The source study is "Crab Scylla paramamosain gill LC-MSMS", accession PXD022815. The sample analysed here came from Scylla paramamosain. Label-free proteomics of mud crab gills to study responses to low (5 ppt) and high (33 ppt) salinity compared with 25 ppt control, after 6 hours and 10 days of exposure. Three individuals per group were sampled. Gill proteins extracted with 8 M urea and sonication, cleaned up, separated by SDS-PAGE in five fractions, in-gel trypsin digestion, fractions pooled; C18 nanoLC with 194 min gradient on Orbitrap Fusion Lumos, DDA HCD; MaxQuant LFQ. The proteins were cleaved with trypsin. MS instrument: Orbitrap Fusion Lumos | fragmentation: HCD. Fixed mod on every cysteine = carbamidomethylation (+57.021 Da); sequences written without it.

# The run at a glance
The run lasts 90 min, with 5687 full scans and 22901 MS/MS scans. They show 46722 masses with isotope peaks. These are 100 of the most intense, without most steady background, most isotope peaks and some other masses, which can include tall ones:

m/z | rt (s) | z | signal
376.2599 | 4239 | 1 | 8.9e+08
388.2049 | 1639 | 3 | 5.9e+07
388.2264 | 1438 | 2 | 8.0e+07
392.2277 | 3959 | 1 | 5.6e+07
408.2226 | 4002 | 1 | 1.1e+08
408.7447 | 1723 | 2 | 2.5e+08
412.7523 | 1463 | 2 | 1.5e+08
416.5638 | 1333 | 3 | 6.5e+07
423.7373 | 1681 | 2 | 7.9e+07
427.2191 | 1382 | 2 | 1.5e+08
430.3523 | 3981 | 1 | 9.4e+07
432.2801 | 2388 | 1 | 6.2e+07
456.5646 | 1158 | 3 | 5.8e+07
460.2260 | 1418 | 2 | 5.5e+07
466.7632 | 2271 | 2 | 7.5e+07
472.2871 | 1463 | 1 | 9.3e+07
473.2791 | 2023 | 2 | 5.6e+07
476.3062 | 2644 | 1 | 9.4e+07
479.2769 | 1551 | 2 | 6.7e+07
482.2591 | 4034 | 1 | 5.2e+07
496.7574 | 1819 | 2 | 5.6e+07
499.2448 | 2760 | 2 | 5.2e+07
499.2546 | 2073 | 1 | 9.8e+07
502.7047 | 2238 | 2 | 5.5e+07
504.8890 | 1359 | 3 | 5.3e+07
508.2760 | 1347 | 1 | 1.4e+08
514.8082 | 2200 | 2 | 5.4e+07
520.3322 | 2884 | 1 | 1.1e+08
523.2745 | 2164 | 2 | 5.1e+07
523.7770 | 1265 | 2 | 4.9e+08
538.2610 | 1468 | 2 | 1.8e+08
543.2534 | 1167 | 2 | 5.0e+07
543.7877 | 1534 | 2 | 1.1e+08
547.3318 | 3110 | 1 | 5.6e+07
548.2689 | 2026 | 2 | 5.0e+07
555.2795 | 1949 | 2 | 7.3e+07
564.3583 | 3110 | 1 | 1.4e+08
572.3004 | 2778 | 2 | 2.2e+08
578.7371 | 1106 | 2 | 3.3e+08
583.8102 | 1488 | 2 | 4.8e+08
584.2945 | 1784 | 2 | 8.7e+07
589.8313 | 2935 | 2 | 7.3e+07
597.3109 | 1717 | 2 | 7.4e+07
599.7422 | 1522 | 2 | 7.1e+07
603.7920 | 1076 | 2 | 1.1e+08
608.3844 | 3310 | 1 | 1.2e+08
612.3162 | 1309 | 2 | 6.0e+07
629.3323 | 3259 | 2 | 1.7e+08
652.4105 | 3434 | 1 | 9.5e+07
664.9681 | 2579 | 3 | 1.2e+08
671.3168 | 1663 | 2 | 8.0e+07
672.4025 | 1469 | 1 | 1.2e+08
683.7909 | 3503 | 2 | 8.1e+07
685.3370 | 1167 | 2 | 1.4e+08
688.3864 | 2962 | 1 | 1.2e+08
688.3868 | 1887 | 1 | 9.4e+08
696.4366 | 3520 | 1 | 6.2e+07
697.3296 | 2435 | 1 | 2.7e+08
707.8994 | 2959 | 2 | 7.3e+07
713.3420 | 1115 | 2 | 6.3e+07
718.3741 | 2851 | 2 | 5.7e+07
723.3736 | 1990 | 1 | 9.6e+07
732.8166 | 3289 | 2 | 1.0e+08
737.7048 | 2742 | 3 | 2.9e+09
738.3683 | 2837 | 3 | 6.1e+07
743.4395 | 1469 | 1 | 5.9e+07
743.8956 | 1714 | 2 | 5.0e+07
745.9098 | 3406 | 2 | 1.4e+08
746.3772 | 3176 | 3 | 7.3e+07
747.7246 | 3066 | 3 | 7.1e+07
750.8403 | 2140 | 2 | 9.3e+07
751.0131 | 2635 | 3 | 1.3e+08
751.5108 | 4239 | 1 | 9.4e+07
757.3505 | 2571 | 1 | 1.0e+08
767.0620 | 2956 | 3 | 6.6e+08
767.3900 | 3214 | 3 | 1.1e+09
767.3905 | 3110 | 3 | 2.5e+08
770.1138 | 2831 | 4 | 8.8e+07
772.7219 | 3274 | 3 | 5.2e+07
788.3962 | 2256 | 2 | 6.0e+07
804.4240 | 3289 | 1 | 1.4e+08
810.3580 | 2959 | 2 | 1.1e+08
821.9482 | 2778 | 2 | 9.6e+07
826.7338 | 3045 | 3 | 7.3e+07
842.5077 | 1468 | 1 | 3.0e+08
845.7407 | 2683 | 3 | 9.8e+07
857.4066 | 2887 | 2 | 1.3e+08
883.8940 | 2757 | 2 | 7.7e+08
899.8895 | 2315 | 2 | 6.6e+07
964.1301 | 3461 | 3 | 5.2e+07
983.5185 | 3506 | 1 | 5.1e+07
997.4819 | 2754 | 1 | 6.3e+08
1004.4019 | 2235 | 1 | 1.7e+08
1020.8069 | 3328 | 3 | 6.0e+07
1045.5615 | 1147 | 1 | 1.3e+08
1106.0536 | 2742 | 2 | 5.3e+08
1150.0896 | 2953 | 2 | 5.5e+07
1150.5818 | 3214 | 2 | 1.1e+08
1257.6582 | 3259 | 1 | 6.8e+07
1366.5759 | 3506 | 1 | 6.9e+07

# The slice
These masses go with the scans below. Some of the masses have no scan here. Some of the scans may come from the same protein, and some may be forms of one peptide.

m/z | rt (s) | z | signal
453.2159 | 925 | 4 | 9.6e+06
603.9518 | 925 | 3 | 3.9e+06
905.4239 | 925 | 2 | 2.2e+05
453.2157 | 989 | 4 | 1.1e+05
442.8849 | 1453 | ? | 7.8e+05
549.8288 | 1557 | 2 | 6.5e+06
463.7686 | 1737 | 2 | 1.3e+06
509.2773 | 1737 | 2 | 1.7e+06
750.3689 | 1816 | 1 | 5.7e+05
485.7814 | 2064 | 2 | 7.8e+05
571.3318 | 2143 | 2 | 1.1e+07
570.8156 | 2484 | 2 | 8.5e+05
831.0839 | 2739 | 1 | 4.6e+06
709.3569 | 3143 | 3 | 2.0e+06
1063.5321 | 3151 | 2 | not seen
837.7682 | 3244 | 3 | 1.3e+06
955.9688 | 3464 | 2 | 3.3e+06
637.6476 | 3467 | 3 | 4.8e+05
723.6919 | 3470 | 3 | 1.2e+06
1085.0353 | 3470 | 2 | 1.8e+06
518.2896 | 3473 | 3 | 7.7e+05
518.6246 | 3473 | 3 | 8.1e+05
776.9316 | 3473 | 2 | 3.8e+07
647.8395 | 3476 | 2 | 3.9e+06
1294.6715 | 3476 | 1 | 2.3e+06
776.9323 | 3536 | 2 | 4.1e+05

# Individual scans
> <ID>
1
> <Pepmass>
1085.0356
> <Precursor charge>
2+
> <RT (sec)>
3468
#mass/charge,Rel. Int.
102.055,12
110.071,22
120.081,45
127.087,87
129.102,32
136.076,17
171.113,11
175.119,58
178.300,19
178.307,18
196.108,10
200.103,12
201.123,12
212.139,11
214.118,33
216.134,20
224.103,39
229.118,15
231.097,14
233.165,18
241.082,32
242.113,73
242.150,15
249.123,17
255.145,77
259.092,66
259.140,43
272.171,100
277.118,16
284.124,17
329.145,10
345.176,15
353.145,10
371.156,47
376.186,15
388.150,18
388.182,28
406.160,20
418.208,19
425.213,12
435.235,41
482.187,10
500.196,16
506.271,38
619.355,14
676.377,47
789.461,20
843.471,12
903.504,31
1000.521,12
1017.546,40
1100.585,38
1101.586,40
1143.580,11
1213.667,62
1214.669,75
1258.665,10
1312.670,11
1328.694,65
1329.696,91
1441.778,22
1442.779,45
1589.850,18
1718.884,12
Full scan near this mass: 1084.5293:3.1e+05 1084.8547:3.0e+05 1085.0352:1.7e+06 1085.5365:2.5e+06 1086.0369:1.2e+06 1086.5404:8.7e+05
Proposed peptides: {"SK[Carbamyl]EEFIDLM[Oxidation]NNLGLAYPR": "85%"}
From: Persulfide dioxygenase ETHE1, mitochondrial (O3P69_005751, A0AAW0UA82)
Fragment annotation:
102.055,immonium E
120.081,immonium F
136.076,immonium Y
175.119,y1
242.113,b2-17
242.150,GLA internal
255.145,y2-17
259.140,b2
272.171,y2
371.156,b3-17
376.186,FID internal
388.150,EEF-18 internal
388.182,b3
406.160,EEF internal
418.208,y3-17
435.235,y3
500.196,b4-17
506.271,y4
619.355,y5
676.377,y6
789.461,y7
903.504,y8
1000.521,y9-17
1017.546,y9
1100.585,y10-64
1101.586,y10-64 isotope
1213.667,y11-64
1214.669,y11-64 isotope
1328.694,y12-64
1329.696,y12-64 isotope
1441.778,y13-64

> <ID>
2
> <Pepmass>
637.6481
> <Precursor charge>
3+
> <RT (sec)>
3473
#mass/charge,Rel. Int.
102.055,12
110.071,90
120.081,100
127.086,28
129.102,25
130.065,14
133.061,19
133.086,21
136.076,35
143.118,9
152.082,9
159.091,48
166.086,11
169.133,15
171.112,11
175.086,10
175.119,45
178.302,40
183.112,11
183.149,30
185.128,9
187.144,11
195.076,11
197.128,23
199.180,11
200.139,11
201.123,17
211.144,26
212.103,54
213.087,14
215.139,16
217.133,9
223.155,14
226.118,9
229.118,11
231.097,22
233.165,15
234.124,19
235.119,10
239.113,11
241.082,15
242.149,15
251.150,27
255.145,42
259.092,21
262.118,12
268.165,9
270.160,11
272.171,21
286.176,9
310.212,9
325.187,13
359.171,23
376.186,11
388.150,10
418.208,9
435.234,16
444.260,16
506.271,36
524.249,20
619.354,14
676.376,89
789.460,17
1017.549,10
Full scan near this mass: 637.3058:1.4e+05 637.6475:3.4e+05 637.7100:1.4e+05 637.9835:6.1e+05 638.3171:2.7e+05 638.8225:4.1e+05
Compared with scan 1, this peptide measures about 258.13 Da lighter. Recurring here: that scan's y1, y2, y3, y4, y5, y6, y7 and y9.
Proposed peptides: {"EEFIDLM[Oxidation]NNLGLAYPR": "99%"}
From: Persulfide dioxygenase ETHE1, mitochondrial (O3P69_005751, A0AAW0UA82)
Fragment annotation:
102.055,a1
120.081,immonium F
136.076,immonium Y
175.119,y1
231.097,a2
241.082,b2-18
242.149,GLA internal
255.145,y2-17
259.092,b2
272.171,y2
376.186,FID internal
388.150,b3-18
418.208,y3-17
435.234,y3
506.271,y4
619.354,y5
676.376,y6
789.460,y7
1017.549,y9

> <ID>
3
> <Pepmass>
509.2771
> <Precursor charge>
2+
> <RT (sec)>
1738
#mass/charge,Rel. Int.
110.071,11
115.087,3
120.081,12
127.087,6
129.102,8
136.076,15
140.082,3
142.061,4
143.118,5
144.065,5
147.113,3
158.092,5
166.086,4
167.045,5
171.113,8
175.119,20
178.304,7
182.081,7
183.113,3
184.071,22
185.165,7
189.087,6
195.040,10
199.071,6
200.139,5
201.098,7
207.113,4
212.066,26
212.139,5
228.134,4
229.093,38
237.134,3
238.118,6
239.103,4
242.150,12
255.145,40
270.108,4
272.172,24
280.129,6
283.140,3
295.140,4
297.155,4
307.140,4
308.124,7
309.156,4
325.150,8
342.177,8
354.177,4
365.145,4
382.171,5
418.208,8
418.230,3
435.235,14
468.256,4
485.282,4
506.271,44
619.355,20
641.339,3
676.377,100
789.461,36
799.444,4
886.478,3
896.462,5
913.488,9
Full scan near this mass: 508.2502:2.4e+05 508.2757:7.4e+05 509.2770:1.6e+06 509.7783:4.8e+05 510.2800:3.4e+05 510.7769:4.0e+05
Relative to scan 2, the neutral mass is about 893.38 Da lighter. Recurring here: scan 2's y1, y2, y3, y4, y5, y6 and y7.
Proposed peptides: {"NNLGLAYPR": "99%"}
From: Persulfide dioxygenase ETHE1, mitochondrial (O3P69_005751, A0AAW0UA82)
Fragment annotation:
136.076,immonium Y
143.118,LG-28 internal
158.092,y1-17
171.113,LG internal
175.119,y1
200.139,NL-28 internal
201.098,a2
212.066,b2-17
228.134,NL internal
229.093,b2
242.150,GLA internal
255.145,y2-17
272.172,y2
325.150,b3-17
342.177,b3
382.171,b4-17
418.208,y3-17
435.235,y3
506.271,y4
619.355,y5
676.377,y6
789.461,y7
886.478,y8-17

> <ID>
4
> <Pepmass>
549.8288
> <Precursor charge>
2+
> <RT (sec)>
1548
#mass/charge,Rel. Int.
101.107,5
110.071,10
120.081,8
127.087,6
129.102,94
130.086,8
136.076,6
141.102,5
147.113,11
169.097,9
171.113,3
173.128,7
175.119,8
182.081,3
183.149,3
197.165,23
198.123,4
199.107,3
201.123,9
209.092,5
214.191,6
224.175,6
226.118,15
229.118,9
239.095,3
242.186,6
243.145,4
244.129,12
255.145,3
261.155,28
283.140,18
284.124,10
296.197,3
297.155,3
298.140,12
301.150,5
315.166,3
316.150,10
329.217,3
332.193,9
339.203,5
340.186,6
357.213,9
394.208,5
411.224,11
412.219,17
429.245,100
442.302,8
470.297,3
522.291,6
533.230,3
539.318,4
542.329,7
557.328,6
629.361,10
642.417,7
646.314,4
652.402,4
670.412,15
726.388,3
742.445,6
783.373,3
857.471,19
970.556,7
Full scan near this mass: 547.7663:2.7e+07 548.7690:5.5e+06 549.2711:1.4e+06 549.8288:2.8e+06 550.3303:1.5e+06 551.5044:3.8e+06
Proposed peptides: {"KIDISLPANK": "99%"}
From: Persulfide dioxygenase ETHE1, mitochondrial (O3P69_005751, A0AAW0UA82)
Fragment annotation:
101.107,a1
129.102,y1-18
130.086,y1-17
141.102,PA-28 internal
147.113,y1
169.097,PA internal
173.128,IS-28 internal
201.123,IS internal
214.191,a2
224.175,b2-18
229.118,ID internal
242.186,b2
243.145,y2-18
244.129,y2-17
261.155,y2
283.140,PAN internal
298.140,DIS-18 internal
315.166,y3-17
316.150,DIS internal
329.217,a3
332.193,y3
339.203,b3-18
340.186,b3-17
357.213,b3
412.219,y4-17
429.245,y4
442.302,a4
470.297,b4
539.318,b5-18
542.329,y5
557.328,b5
629.361,y6
642.417,a6
652.402,b6-18
670.412,b6
742.445,y7
857.471,y8
970.556,y9

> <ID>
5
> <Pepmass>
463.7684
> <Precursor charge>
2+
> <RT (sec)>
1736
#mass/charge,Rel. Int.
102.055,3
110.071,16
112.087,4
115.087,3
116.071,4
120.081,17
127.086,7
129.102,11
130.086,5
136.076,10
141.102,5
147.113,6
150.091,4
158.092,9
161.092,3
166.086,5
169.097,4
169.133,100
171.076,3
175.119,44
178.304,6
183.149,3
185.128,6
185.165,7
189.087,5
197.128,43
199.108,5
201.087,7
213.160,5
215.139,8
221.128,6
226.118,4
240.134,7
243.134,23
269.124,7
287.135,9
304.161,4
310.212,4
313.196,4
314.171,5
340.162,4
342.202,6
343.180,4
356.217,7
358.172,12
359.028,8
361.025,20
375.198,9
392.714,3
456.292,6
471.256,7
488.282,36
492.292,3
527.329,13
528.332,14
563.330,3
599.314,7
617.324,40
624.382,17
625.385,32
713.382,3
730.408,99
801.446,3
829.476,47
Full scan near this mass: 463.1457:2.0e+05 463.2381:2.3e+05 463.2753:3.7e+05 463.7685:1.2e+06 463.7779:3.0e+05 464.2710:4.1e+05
Proposed peptides: {"PVIELAER": "99%"}
From: Persulfide dioxygenase ETHE1, mitochondrial (O3P69_005751, A0AAW0UA82)
Fragment annotation:
102.055,immonium E
112.087,immonium R-17
158.092,y1-17
169.133,a2
175.119,y1
185.128,LA internal
185.165,VI-28 internal
197.128,b2
201.087,AE internal
213.160,VI internal
215.139,IE-28 internal
243.134,IE internal
287.135,y2-17
304.161,y2
310.212,b3
314.171,ELA internal
342.202,VIE internal
356.217,IEL internal
358.172,y3-17
375.198,y3
471.256,y4-17
488.282,y4
599.314,y5-18
617.324,y5
713.382,y6-17
730.408,y6
829.476,y7

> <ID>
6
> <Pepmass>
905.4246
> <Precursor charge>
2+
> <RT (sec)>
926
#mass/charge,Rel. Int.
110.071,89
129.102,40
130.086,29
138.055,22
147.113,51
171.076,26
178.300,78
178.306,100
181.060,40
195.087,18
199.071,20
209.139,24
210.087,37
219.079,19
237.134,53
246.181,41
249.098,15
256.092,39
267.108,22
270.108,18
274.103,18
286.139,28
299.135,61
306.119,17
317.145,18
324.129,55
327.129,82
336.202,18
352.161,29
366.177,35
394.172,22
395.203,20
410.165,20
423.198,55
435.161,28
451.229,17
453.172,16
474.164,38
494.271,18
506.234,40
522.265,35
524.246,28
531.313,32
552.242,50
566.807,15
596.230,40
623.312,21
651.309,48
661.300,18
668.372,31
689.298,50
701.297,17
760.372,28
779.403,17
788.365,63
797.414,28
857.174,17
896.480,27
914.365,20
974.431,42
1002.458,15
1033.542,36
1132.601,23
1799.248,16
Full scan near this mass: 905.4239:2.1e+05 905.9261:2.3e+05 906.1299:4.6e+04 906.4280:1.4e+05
Proposed peptides: {"ESGAM[Oxidation]ADVHVEHGEVVK": "99%"}
From: Persulfide dioxygenase ETHE1, mitochondrial (O3P69_005751, A0AAW0UA82)
Fragment annotation:
110.071,immonium H
129.102,y1-18
130.086,y1-17
147.113,y1
199.071,b2-18
246.181,y2
256.092,b3-18
274.103,b3
286.139,ADV internal
306.119,EHG-18 internal
324.129,EHG internal
327.129,b4-18
336.202,VHV internal
352.161,DVH internal
366.177,HVE internal
423.198,ADVH internal
451.229,DVHV internal
453.172,EHGE internal
474.164,b5-18
531.313,y5
566.807,y10^2
668.372,y6
779.403,y7-18
797.414,y7
896.480,y8
914.365,b9
1033.542,y9
1132.601,y10

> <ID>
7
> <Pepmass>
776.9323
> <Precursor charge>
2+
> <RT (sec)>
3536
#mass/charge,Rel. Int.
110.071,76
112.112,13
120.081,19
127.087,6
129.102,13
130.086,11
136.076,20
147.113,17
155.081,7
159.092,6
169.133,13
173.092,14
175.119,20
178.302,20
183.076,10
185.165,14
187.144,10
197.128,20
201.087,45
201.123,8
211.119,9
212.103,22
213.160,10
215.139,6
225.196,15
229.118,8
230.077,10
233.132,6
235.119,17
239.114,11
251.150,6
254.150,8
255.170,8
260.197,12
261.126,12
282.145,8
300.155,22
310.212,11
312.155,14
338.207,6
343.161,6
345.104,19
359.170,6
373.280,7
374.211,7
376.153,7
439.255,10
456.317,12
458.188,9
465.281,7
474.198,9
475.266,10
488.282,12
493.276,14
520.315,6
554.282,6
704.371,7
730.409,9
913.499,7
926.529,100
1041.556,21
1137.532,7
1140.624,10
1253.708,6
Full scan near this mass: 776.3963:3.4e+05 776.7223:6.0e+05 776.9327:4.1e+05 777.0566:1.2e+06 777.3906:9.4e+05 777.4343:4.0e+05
Relative to scan 5, the neutral mass is about 626.33 Da heavier. The peaks in common include scan 5's y1, y4 and y6.
Proposed peptides: {"EAVLVDPVIELAER": "99%"}
From: Persulfide dioxygenase ETHE1, mitochondrial (O3P69_005751, A0AAW0UA82)
Fragment annotation:
173.092,a2
175.119,y1
183.076,b2-18
201.087,b2
282.145,b3-18
300.155,b3
310.212,PVI internal
312.155,VDP internal
439.255,PVIE internal
488.282,y4
730.409,y6
926.529,y8
1041.556,y9
1140.624,y10
1253.708,y11

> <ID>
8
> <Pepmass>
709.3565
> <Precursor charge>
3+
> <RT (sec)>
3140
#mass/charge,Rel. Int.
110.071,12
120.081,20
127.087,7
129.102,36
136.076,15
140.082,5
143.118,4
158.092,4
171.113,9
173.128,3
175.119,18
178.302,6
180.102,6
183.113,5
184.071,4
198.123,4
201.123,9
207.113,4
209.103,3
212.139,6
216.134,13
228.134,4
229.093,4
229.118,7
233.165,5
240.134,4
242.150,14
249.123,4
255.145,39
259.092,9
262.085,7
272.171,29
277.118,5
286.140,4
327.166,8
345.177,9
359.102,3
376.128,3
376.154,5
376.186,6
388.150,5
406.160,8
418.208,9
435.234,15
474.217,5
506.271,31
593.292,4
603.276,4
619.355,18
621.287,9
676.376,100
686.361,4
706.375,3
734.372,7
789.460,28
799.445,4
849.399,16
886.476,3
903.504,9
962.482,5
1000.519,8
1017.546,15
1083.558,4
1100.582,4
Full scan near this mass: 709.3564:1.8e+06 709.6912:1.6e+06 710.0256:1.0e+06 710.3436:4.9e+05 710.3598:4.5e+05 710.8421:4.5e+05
Relative to scan 1, the neutral mass is about 43.01 Da lighter. Recurring here: that scan's y2, y3, y4, y5, y6, y7, y8 and y9. Shifted by that mass: scan 1's b2 to 216.134, b3 to 345.177.
Proposed peptides: {"SKEEFIDLM[Oxidation]NNLGLAYPR": "99%"}
From: Persulfide dioxygenase ETHE1, mitochondrial (O3P69_005751, A0AAW0UA82)
Fragment annotation:
120.081,immonium F
136.076,immonium Y
143.118,LG-28 internal
158.092,y1-17
171.113,LG internal
175.119,y1
198.123,b2-18
201.123,ID-28 internal
216.134,b2
228.134,NL internal
229.093,NN internal
229.118,ID internal
242.150,GLA internal
249.123,EF-28 internal
255.145,y2-17
259.092,EE internal
262.085,M[Oxidation]N internal
272.171,y2
277.118,EF internal
327.166,b3-18
345.177,b3
376.128,M[Oxidation]NN internal
376.154,DLM[Oxidation] internal
376.186,FID internal
388.150,EEF-18 internal
406.160,EEF internal
418.208,y3-17
435.234,y3
474.217,b4
506.271,y4
593.292,a5
603.276,b5-18
619.355,y5
621.287,b5
676.376,y6
706.375,a6
734.372,b6
789.460,y7
849.399,b7
886.476,y8-17
903.504,y8
962.482,b8
1000.519,y9-17
1017.546,y9
1100.582,y10-64

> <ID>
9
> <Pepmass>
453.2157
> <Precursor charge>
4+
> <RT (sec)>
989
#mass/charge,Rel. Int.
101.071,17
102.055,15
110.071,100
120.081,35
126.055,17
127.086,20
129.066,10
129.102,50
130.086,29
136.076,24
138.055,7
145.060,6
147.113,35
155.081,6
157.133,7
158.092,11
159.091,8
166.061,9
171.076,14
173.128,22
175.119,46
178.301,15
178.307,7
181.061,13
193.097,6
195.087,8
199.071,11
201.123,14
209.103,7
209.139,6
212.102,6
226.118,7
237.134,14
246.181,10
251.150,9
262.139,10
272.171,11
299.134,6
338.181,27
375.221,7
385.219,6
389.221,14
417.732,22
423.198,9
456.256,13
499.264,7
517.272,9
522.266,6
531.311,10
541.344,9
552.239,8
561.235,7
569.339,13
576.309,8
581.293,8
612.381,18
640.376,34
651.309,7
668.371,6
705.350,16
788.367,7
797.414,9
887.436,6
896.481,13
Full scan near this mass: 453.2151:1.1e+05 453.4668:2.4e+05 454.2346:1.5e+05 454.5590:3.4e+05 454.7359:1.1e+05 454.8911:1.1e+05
Same neutral mass as scan 6, in a different charge state. Recurring here: that scan's y1, y2, y5, y6, y7 and y8.
Proposed peptides: {"ESGAM[Oxidation]ADVHVEHGEVVK": "99%"}
From: Persulfide dioxygenase ETHE1, mitochondrial (O3P69_005751, A0AAW0UA82)
Fragment annotation:
102.055,a1
110.071,immonium H
129.102,y1-18
130.086,y1-17
147.113,y1
173.128,y3^2
199.071,b2-18
246.181,y2
423.198,ADVH internal
517.272,y9^2
531.311,y5
668.371,y6
797.414,y7
896.481,y8

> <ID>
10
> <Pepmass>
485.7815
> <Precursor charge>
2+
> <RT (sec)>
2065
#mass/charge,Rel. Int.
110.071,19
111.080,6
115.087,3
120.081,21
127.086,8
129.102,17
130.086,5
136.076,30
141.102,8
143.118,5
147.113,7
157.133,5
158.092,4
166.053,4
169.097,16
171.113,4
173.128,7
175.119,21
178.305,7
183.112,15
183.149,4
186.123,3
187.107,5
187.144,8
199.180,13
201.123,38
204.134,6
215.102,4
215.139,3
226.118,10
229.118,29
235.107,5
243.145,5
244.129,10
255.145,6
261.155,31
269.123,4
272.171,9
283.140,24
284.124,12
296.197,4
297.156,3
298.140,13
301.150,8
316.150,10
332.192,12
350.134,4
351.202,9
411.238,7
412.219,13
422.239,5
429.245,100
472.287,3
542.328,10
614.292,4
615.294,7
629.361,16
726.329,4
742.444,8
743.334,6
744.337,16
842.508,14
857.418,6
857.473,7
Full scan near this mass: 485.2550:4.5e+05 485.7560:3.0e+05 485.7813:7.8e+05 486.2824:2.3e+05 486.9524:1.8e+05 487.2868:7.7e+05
Against scan 4, the neutral mass is about 128.09 Da lighter. Recurring here: that scan's y1, y2, y3, y4, y6, y7 and y8. Moved by the same mass: scan 4's b3 to 229.118 (b2 here).
Proposed peptides: {"IDISLPANK": "99%"}
From: Persulfide dioxygenase ETHE1, mitochondrial (O3P69_005751, A0AAW0UA82)
Fragment annotation:
129.102,y1-18
130.086,y1-17
147.113,y1
201.123,a2
229.118,b2
243.145,y2-18
244.129,y2-17
261.155,y2
283.140,PAN internal
298.140,DIS-18 internal
316.150,DIS internal
332.192,y3
412.219,y4-17
429.245,y4
629.361,y6
742.444,y7
857.473,y8

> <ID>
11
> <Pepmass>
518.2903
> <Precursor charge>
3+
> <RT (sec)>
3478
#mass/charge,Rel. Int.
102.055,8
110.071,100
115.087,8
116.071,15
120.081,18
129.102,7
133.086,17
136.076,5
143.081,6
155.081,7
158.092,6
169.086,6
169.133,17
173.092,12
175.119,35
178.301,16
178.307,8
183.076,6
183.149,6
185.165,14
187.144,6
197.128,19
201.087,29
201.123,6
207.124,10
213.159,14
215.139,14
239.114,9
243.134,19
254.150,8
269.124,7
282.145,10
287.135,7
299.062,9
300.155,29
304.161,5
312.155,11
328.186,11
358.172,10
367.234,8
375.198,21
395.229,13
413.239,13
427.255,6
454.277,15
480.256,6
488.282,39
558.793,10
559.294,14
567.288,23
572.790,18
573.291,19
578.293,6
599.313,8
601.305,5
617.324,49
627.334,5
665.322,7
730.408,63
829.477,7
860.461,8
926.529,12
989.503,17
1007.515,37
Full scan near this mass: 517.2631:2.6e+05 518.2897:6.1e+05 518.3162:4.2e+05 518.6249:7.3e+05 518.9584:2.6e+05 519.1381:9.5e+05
The same neutral mass as scan 7, at another charge. Recurring here: scan 7's b2, b3, y1, y4, y6 and y8.
Proposed peptides: {"EAVLVDPVIELAER": "99%"}
From: Persulfide dioxygenase ETHE1, mitochondrial (O3P69_005751, A0AAW0UA82)
Fragment annotation:
102.055,a1
158.092,y1-17
173.092,a2
175.119,y1
183.076,b2-18
201.087,b2
282.145,b3-18
287.135,y2-17
300.155,b3
304.161,y2
312.155,VDP internal
328.186,LVD internal
358.172,y3-17
375.198,y3
395.229,b4-18
413.239,b4
427.255,VLVD internal
488.282,y4
599.313,y5-18
617.324,y5
627.334,b6
730.408,y6
829.477,y7
926.529,y8

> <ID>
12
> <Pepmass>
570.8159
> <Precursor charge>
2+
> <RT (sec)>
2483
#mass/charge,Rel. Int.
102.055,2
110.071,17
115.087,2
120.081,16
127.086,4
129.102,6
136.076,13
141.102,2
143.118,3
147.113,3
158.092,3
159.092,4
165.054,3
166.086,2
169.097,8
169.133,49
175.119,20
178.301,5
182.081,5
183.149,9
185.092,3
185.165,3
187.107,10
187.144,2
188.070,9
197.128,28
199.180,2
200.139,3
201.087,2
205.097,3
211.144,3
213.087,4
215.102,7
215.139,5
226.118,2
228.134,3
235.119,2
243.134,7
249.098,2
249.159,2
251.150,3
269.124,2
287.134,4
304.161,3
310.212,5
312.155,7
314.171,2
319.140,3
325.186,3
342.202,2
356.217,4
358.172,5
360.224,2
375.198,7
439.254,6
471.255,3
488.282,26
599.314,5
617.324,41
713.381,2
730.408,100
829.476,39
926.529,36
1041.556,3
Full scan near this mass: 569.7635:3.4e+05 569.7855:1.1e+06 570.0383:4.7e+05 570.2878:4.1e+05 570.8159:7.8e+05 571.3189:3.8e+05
Compared with scan 5, the neutral mass is about 214.10 Da heavier. Shared peaks include that scan's y1, y2, y3, y4, y5, y6 and y7.
Proposed peptides: {"VDPVIELAER": "99%"}
From: Persulfide dioxygenase ETHE1, mitochondrial (O3P69_005751, A0AAW0UA82)
Fragment annotation:
102.055,immonium E
158.092,y1-17
169.133,PV-28 internal
175.119,y1
185.092,DP-28 internal
187.107,a2
197.128,PV internal
201.087,AE internal
213.087,DP internal
215.102,b2
215.139,IE-28 internal
243.134,IE internal
287.134,y2-17
304.161,y2
310.212,PVI internal
312.155,b3
314.171,ELA internal
342.202,VIE internal
356.217,IEL internal
358.172,y3-17
375.198,y3
439.254,PVIE internal
471.255,y4-17
488.282,y4
599.314,y5-18
617.324,y5
713.381,y6-17
730.408,y6
829.476,y7
926.529,y8
1041.556,y9

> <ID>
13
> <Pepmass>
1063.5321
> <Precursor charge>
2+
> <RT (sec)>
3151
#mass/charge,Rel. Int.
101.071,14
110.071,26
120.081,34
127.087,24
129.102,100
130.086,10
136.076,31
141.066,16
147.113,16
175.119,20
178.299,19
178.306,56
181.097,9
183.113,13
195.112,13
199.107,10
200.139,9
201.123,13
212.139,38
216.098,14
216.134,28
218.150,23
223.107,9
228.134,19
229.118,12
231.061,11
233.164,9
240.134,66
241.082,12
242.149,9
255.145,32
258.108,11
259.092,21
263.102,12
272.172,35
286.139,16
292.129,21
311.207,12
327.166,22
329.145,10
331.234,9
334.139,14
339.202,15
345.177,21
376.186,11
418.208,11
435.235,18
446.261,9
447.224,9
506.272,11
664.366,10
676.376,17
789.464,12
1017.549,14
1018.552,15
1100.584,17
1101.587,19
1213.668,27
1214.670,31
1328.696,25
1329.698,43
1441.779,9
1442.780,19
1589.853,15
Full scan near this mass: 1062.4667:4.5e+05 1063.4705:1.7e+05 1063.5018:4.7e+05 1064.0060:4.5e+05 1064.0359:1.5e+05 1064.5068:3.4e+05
The same neutral mass as scan 8, at another charge and at about the same time. Shared peaks include that scan's b3, y1, y2, y3, y4, y6, y7 and y9.
Proposed peptides: {"SKEEFIDLM[Oxidation]NNLGLAYPR": "99%"}
From: Persulfide dioxygenase ETHE1, mitochondrial (O3P69_005751, A0AAW0UA82)
Fragment annotation:
120.081,immonium F
136.076,immonium Y
175.119,y1
199.107,b2-17
216.134,b2
242.149,GLA internal
255.145,y2-17
272.172,y2
327.166,b3-18
345.177,b3
376.186,FID internal
418.208,y3-17
435.235,y3
506.272,y4
676.376,y6
789.464,y7
1017.549,y9
1018.552,y9 isotope
1100.584,y10-64
1101.587,y10-64 isotope
1213.668,y11-64
1214.670,y11-64 isotope
1328.696,y12-64
1441.779,y13-64

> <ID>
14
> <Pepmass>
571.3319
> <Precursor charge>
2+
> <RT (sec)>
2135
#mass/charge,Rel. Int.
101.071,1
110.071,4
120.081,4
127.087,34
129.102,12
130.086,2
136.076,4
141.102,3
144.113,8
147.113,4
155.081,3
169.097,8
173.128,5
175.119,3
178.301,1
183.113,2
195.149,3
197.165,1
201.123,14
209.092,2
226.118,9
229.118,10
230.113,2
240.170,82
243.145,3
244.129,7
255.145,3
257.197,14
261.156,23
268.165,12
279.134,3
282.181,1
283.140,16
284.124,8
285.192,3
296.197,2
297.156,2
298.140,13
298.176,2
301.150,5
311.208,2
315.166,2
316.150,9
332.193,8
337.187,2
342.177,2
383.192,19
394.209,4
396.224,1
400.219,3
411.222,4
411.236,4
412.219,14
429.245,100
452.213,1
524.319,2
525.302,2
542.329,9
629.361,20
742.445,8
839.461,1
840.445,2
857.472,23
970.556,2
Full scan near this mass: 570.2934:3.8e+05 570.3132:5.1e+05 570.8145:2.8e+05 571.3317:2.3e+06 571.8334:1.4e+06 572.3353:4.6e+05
Compared with scan 4, this peptide measures about 43.01 Da heavier. Recurring here: scan 4's y2, y3, y4, y5, y6, y7, y8 and y9. Shifted by that mass: that scan's b2 to 285.192, b3 to 400.219.
Proposed peptides: {"K[Carbamyl]IDISLPANK": "65%", "[Carbamyl]-KIDISLPANK": "20%"}
From: Persulfide dioxygenase ETHE1, mitochondrial (O3P69_005751, A0AAW0UA82)
Fragment annotation under the best match:
129.102,y1-18
130.086,y1-17
141.102,PA-28 internal
144.113,a1
147.113,y1
169.097,PA internal
173.128,IS-28 internal
183.113,IS-18 internal
201.123,IS internal
229.118,ID internal
243.145,y2-18
244.129,y2-17
257.197,a2
261.156,y2
268.165,b2-17
282.181,LPA internal
283.140,PAN internal
285.192,b2
298.140,DIS-18 internal
298.176,SLP internal
315.166,y3-17
316.150,DIS internal
332.193,y3
383.192,b3-17
396.224,LPAN internal
400.219,b3
411.236,y4-18
412.219,y4-17
429.245,y4
525.302,y5-17
542.329,y5
629.361,y6
742.445,y7
839.461,y8-18
840.445,y8-17
857.472,y8
970.556,y9

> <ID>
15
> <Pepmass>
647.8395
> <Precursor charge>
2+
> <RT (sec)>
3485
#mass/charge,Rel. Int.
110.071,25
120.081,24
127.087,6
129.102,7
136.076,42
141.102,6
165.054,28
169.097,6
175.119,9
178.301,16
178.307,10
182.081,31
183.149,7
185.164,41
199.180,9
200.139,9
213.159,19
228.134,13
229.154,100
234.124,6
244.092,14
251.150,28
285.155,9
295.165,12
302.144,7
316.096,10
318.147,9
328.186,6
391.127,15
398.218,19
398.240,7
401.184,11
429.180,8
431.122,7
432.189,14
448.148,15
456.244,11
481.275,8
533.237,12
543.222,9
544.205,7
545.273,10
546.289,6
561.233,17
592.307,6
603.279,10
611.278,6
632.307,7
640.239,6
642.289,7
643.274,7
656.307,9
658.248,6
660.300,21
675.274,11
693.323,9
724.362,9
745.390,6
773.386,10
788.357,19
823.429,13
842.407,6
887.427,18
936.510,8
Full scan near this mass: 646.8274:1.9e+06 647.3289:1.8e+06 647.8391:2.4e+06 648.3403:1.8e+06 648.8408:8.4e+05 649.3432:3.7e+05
Proposed peptides: {"LVDQM[Oxidation]GLNLIY": "99%"}
From: Persulfide dioxygenase ETHE1, mitochondrial (O3P69_005751, A0AAW0UA82)
Fragment annotation:
136.076,immonium Y
182.081,y1
185.164,a2
213.159,b2
285.155,GLN internal
295.165,y2
318.147,M[Oxidation]GL internal
328.186,b3
391.127,DQM[Oxidation] internal
398.240,GLNL internal
432.189,M[Oxidation]GLN internal
448.148,DQM[Oxidation]G internal
456.244,b4
603.279,b5
632.307,a6
642.289,b6-18
643.274,b6-17
660.300,b6
745.390,a7
773.386,b7
823.429,b8-64
887.427,b8
936.510,b9-64

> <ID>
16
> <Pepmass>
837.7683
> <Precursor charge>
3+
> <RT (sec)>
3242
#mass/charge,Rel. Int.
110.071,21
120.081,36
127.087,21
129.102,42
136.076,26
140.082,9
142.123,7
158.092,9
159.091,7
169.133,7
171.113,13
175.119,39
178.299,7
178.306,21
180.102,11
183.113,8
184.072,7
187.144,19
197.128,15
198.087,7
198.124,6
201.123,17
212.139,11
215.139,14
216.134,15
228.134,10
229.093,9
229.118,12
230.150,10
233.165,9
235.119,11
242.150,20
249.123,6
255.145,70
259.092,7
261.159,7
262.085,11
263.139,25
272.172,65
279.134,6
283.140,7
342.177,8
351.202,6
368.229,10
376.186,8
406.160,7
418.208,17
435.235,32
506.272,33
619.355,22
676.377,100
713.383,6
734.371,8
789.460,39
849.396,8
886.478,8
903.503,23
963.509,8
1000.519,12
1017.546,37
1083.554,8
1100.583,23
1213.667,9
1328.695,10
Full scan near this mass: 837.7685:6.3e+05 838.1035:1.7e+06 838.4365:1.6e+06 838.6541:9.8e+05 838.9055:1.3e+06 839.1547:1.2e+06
Relative to scan 1, the neutral mass is about 342.23 Da heavier. Shared peaks include that scan's y2, y3, y4, y5, y6, y7, y8 and y9.
Proposed peptides: {"LTK[Carbamyl]SKEEFIDLM[Oxidation]NNLGLAYPR": "85%", "LTKSK[Carbamyl]EEFIDLM[Oxidation]NNLGLAYPR": "5%"}
From: Persulfide dioxygenase ETHE1, mitochondrial (O3P69_005751, A0AAW0UA82)
Fragment annotation under the best match:
120.081,immonium F
136.076,immonium Y
158.092,y1-17
171.113,LG internal
175.119,y1
187.144,a2
197.128,b2-18
198.124,SK-18 internal
201.123,ID-28 internal
215.139,b2
216.134,SK internal
228.134,b4-18^2
229.093,NN internal
229.118,ID internal
233.165,FI-28 internal
242.150,GLA internal
255.145,y2-17
259.092,EE internal
261.159,FI internal
262.085,M[Oxidation]N internal
272.172,y2
342.177,NNL internal
368.229,b3-18
376.186,FID internal
406.160,EEF internal
418.208,y3-17
435.235,y3
506.272,y4
619.355,y5
676.377,y6
713.383,b6-17
789.460,y7
886.478,y8-17
903.503,y8
1000.519,y9-17
1017.546,y9
1100.583,y10-64
1213.667,y11-64
1328.695,y12-64

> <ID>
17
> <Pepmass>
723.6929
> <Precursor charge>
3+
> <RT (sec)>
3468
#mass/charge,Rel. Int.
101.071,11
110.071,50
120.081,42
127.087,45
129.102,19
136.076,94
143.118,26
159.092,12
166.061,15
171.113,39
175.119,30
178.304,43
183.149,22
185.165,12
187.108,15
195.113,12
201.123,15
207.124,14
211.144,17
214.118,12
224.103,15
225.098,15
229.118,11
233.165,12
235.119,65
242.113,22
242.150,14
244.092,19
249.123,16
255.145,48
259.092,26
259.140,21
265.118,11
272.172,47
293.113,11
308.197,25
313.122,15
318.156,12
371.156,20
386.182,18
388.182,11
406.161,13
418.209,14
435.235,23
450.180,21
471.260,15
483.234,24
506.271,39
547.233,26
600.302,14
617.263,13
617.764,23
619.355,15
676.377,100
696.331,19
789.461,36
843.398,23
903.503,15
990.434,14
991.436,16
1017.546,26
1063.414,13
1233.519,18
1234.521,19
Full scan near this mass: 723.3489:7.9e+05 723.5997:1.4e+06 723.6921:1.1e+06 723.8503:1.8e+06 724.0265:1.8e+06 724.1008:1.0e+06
Same neutral mass as scan 1, at another charge and at about the same time. Shared peaks include scan 1's y2, y3, y4, y5, y6, y7, y8 and y9.
Proposed peptides: {"SK[Carbamyl]EEFIDLM[Oxidation]NNLGLAYPR": "90%"}
From: Persulfide dioxygenase ETHE1, mitochondrial (O3P69_005751, A0AAW0UA82)
Fragment annotation:
120.081,immonium F
136.076,immonium Y
175.119,y1
242.113,b2-17
242.150,GLA internal
255.145,y2-17
259.140,b2
272.172,y2
371.156,b3-17
388.182,b3
406.161,EEF internal
418.209,y3-17
435.235,y3
506.271,y4
619.355,y5
676.377,y6
789.461,y7
903.503,y8
1017.546,y9

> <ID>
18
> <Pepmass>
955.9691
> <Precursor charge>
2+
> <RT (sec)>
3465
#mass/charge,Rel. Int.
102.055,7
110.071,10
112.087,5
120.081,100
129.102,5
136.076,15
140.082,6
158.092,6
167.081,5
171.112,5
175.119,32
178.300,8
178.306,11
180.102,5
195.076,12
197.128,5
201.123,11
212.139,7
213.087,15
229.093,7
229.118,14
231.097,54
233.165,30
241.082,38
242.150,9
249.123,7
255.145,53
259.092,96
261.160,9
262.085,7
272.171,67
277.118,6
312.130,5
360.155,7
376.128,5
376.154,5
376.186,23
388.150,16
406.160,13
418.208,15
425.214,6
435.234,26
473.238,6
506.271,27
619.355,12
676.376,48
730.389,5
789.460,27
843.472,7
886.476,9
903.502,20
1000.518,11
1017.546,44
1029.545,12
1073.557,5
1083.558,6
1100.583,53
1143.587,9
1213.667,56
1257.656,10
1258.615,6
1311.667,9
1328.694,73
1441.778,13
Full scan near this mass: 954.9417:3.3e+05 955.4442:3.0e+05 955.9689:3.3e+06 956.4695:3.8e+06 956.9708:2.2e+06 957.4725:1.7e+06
Same neutral mass as scan 2, in a different charge state and at about the same time. Shared peaks include scan 2's y1, y2, y3, y4, y5, y6, y7 and y9.
Proposed peptides: {"EEFIDLM[Oxidation]NNLGLAYPR": "99%"}
From: Persulfide dioxygenase ETHE1, mitochondrial (O3P69_005751, A0AAW0UA82)
Fragment annotation:
102.055,a1
112.087,immonium R-17
120.081,immonium F
136.076,immonium Y
158.092,y1-17
171.112,LG internal
175.119,y1
201.123,ID-28 internal
229.093,NN internal
229.118,ID internal
231.097,a2
233.165,FI-28 internal
241.082,b2-18
242.150,GLA internal
249.123,EF-28 internal
255.145,y2-17
259.092,b2
261.160,FI internal
262.085,M[Oxidation]N internal
272.171,y2
277.118,EF internal
376.128,M[Oxidation]NN internal
376.154,DLM[Oxidation] internal
376.186,FID internal
388.150,b3-18
406.160,b3
418.208,y3-17
435.234,y3
506.271,y4
619.355,y5
676.376,y6
789.460,y7
886.476,y8-17
903.502,y8
1000.518,y9-17
1017.546,y9
1100.583,y10-64
1213.667,y11-64
1328.694,y12-64
1441.778,y13-64

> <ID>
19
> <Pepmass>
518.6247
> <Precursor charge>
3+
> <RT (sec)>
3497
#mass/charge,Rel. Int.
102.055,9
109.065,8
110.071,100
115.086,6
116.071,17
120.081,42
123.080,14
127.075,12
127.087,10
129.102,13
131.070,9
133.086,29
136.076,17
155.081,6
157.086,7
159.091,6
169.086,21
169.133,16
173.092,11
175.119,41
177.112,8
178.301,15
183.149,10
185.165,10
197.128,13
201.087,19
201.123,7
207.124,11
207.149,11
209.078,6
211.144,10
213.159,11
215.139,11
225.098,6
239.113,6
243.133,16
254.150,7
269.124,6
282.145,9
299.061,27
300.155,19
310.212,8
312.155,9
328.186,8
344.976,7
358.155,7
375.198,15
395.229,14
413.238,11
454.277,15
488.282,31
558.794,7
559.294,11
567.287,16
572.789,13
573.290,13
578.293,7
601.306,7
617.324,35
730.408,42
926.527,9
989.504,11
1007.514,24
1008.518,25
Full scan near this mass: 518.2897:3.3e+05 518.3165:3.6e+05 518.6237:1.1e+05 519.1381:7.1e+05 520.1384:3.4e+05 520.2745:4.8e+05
Proposed peptides: {"EAVLVDPVIELAER selected as M+1": "99%"}
From: Persulfide dioxygenase ETHE1, mitochondrial (O3P69_005751, A0AAW0UA82)
Fragment annotation:
102.055,a1
173.092,a2
175.119,y1
201.087,b2
282.145,b3-18
300.155,b3
310.212,PVI internal
312.155,VDP internal
328.186,LVD internal
375.198,y3
395.229,b4-18
413.238,b4
488.282,y4
617.324,y5
730.408,y6
926.527,y8

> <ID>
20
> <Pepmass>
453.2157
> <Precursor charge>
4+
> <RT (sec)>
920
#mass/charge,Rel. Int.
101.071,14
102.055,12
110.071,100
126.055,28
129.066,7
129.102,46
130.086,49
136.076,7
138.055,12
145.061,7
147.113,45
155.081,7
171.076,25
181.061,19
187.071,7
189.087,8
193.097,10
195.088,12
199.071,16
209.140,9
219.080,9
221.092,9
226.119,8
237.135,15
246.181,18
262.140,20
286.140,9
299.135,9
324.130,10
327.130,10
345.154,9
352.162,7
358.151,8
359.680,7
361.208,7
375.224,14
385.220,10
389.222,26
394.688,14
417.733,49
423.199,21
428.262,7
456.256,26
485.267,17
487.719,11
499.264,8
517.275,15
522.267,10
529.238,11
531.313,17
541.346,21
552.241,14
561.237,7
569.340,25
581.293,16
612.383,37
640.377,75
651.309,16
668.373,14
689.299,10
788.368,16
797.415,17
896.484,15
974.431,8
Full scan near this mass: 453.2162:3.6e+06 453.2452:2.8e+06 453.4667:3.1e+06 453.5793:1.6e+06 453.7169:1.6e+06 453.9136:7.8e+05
The same precursor as scan 9. The peaks in common include that scan's y1, y2, y5, y6, y7, y8 and y9^2.
Proposed peptides: {"ESGAM[Oxidation]ADVHVEHGEVVK": "90%"}
From: Persulfide dioxygenase ETHE1, mitochondrial (O3P69_005751, A0AAW0UA82)
Fragment annotation:
102.055,a1
110.071,immonium H
129.102,y1-18
130.086,y1-17
147.113,y1
189.087,a2
199.071,b2-18
246.181,y2
286.140,ADV internal
324.130,EHG internal
327.130,b4-18
352.162,DVH internal
423.199,ADVH internal
517.275,y9^2
531.313,y5
668.373,y6
797.415,y7
896.484,y8
Probable second peptide in the scan: IRDAIAHGYVDK/3 at m/z 453.25, with y2 262.140, y3 361.208, b3 385.220, b4 456.256, b5 569.340, y5 581.293, b6 640.377

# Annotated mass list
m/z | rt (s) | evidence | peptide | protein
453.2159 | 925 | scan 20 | ESGAM[Oxidation]ADVHVEHGEVVK | Persulfide dioxygenase ETHE1, mitochondrial (A0AAW0UA82)
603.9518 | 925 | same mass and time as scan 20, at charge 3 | ESGAM[Oxidation]ADVHVEHGEVVK | Persulfide dioxygenase ETHE1, mitochondrial (A0AAW0UA82)
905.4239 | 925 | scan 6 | ESGAM[Oxidation]ADVHVEHGEVVK | Persulfide dioxygenase ETHE1, mitochondrial (A0AAW0UA82)
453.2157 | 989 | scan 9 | ESGAM[Oxidation]ADVHVEHGEVVK | Persulfide dioxygenase ETHE1, mitochondrial (A0AAW0UA82)
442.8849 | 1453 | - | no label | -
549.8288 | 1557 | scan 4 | KIDISLPANK | Persulfide dioxygenase ETHE1, mitochondrial (A0AAW0UA82)
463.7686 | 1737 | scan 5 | PVIELAER | Persulfide dioxygenase ETHE1, mitochondrial (A0AAW0UA82)
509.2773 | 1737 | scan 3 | NNLGLAYPR | Persulfide dioxygenase ETHE1, mitochondrial (A0AAW0UA82)
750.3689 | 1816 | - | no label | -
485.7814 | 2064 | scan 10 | IDISLPANK | Persulfide dioxygenase ETHE1, mitochondrial (A0AAW0UA82)
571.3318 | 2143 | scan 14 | K[Carbamyl]IDISLPANK (site uncertain) | Persulfide dioxygenase ETHE1, mitochondrial (A0AAW0UA82)
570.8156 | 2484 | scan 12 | VDPVIELAER | Persulfide dioxygenase ETHE1, mitochondrial (A0AAW0UA82)
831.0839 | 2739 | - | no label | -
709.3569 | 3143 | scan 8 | SKEEFIDLM[Oxidation]NNLGLAYPR | Persulfide dioxygenase ETHE1, mitochondrial (A0AAW0UA82)
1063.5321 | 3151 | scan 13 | SKEEFIDLM[Oxidation]NNLGLAYPR | Persulfide dioxygenase ETHE1, mitochondrial (A0AAW0UA82)
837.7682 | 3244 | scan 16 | LTK[Carbamyl]SKEEFIDLM[Oxidation]NNLGLAYPR (site uncertain) | Persulfide dioxygenase ETHE1, mitochondrial (A0AAW0UA82)
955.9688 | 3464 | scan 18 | EEFIDLM[Oxidation]NNLGLAYPR | Persulfide dioxygenase ETHE1, mitochondrial (A0AAW0UA82)
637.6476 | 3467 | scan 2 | EEFIDLM[Oxidation]NNLGLAYPR | Persulfide dioxygenase ETHE1, mitochondrial (A0AAW0UA82)
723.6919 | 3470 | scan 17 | SK[Carbamyl]EEFIDLM[Oxidation]NNLGLAYPR | Persulfide dioxygenase ETHE1, mitochondrial (A0AAW0UA82)
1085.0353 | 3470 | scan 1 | SK[Carbamyl]EEFIDLM[Oxidation]NNLGLAYPR | Persulfide dioxygenase ETHE1, mitochondrial (A0AAW0UA82)
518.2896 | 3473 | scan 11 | EAVLVDPVIELAER | Persulfide dioxygenase ETHE1, mitochondrial (A0AAW0UA82)
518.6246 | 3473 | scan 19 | EAVLVDPVIELAER selected as M+1 | Persulfide dioxygenase ETHE1, mitochondrial (A0AAW0UA82)
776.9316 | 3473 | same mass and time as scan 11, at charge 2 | EAVLVDPVIELAER | Persulfide dioxygenase ETHE1, mitochondrial (A0AAW0UA82)
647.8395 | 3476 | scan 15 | LVDQM[Oxidation]GLNLIY | Persulfide dioxygenase ETHE1, mitochondrial (A0AAW0UA82)
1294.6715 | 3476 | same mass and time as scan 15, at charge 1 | LVDQM[Oxidation]GLNLIY | Persulfide dioxygenase ETHE1, mitochondrial (A0AAW0UA82)
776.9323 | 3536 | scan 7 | EAVLVDPVIELAER | Persulfide dioxygenase ETHE1, mitochondrial (A0AAW0UA82)

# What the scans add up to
- Scans 1, 2, 3, 4, 5, 6, 7, 8, 9, 10, 11, 12, 13, 14, 15, 16, 17, 18, 19 and 20: 11 peptides of Persulfide dioxygenase ETHE1, mitochondrial (O3P69_005751, A0AAW0UA82). These scans cover residues 94-107, 111-121, 152-168 and 262-292 of its 300 residues.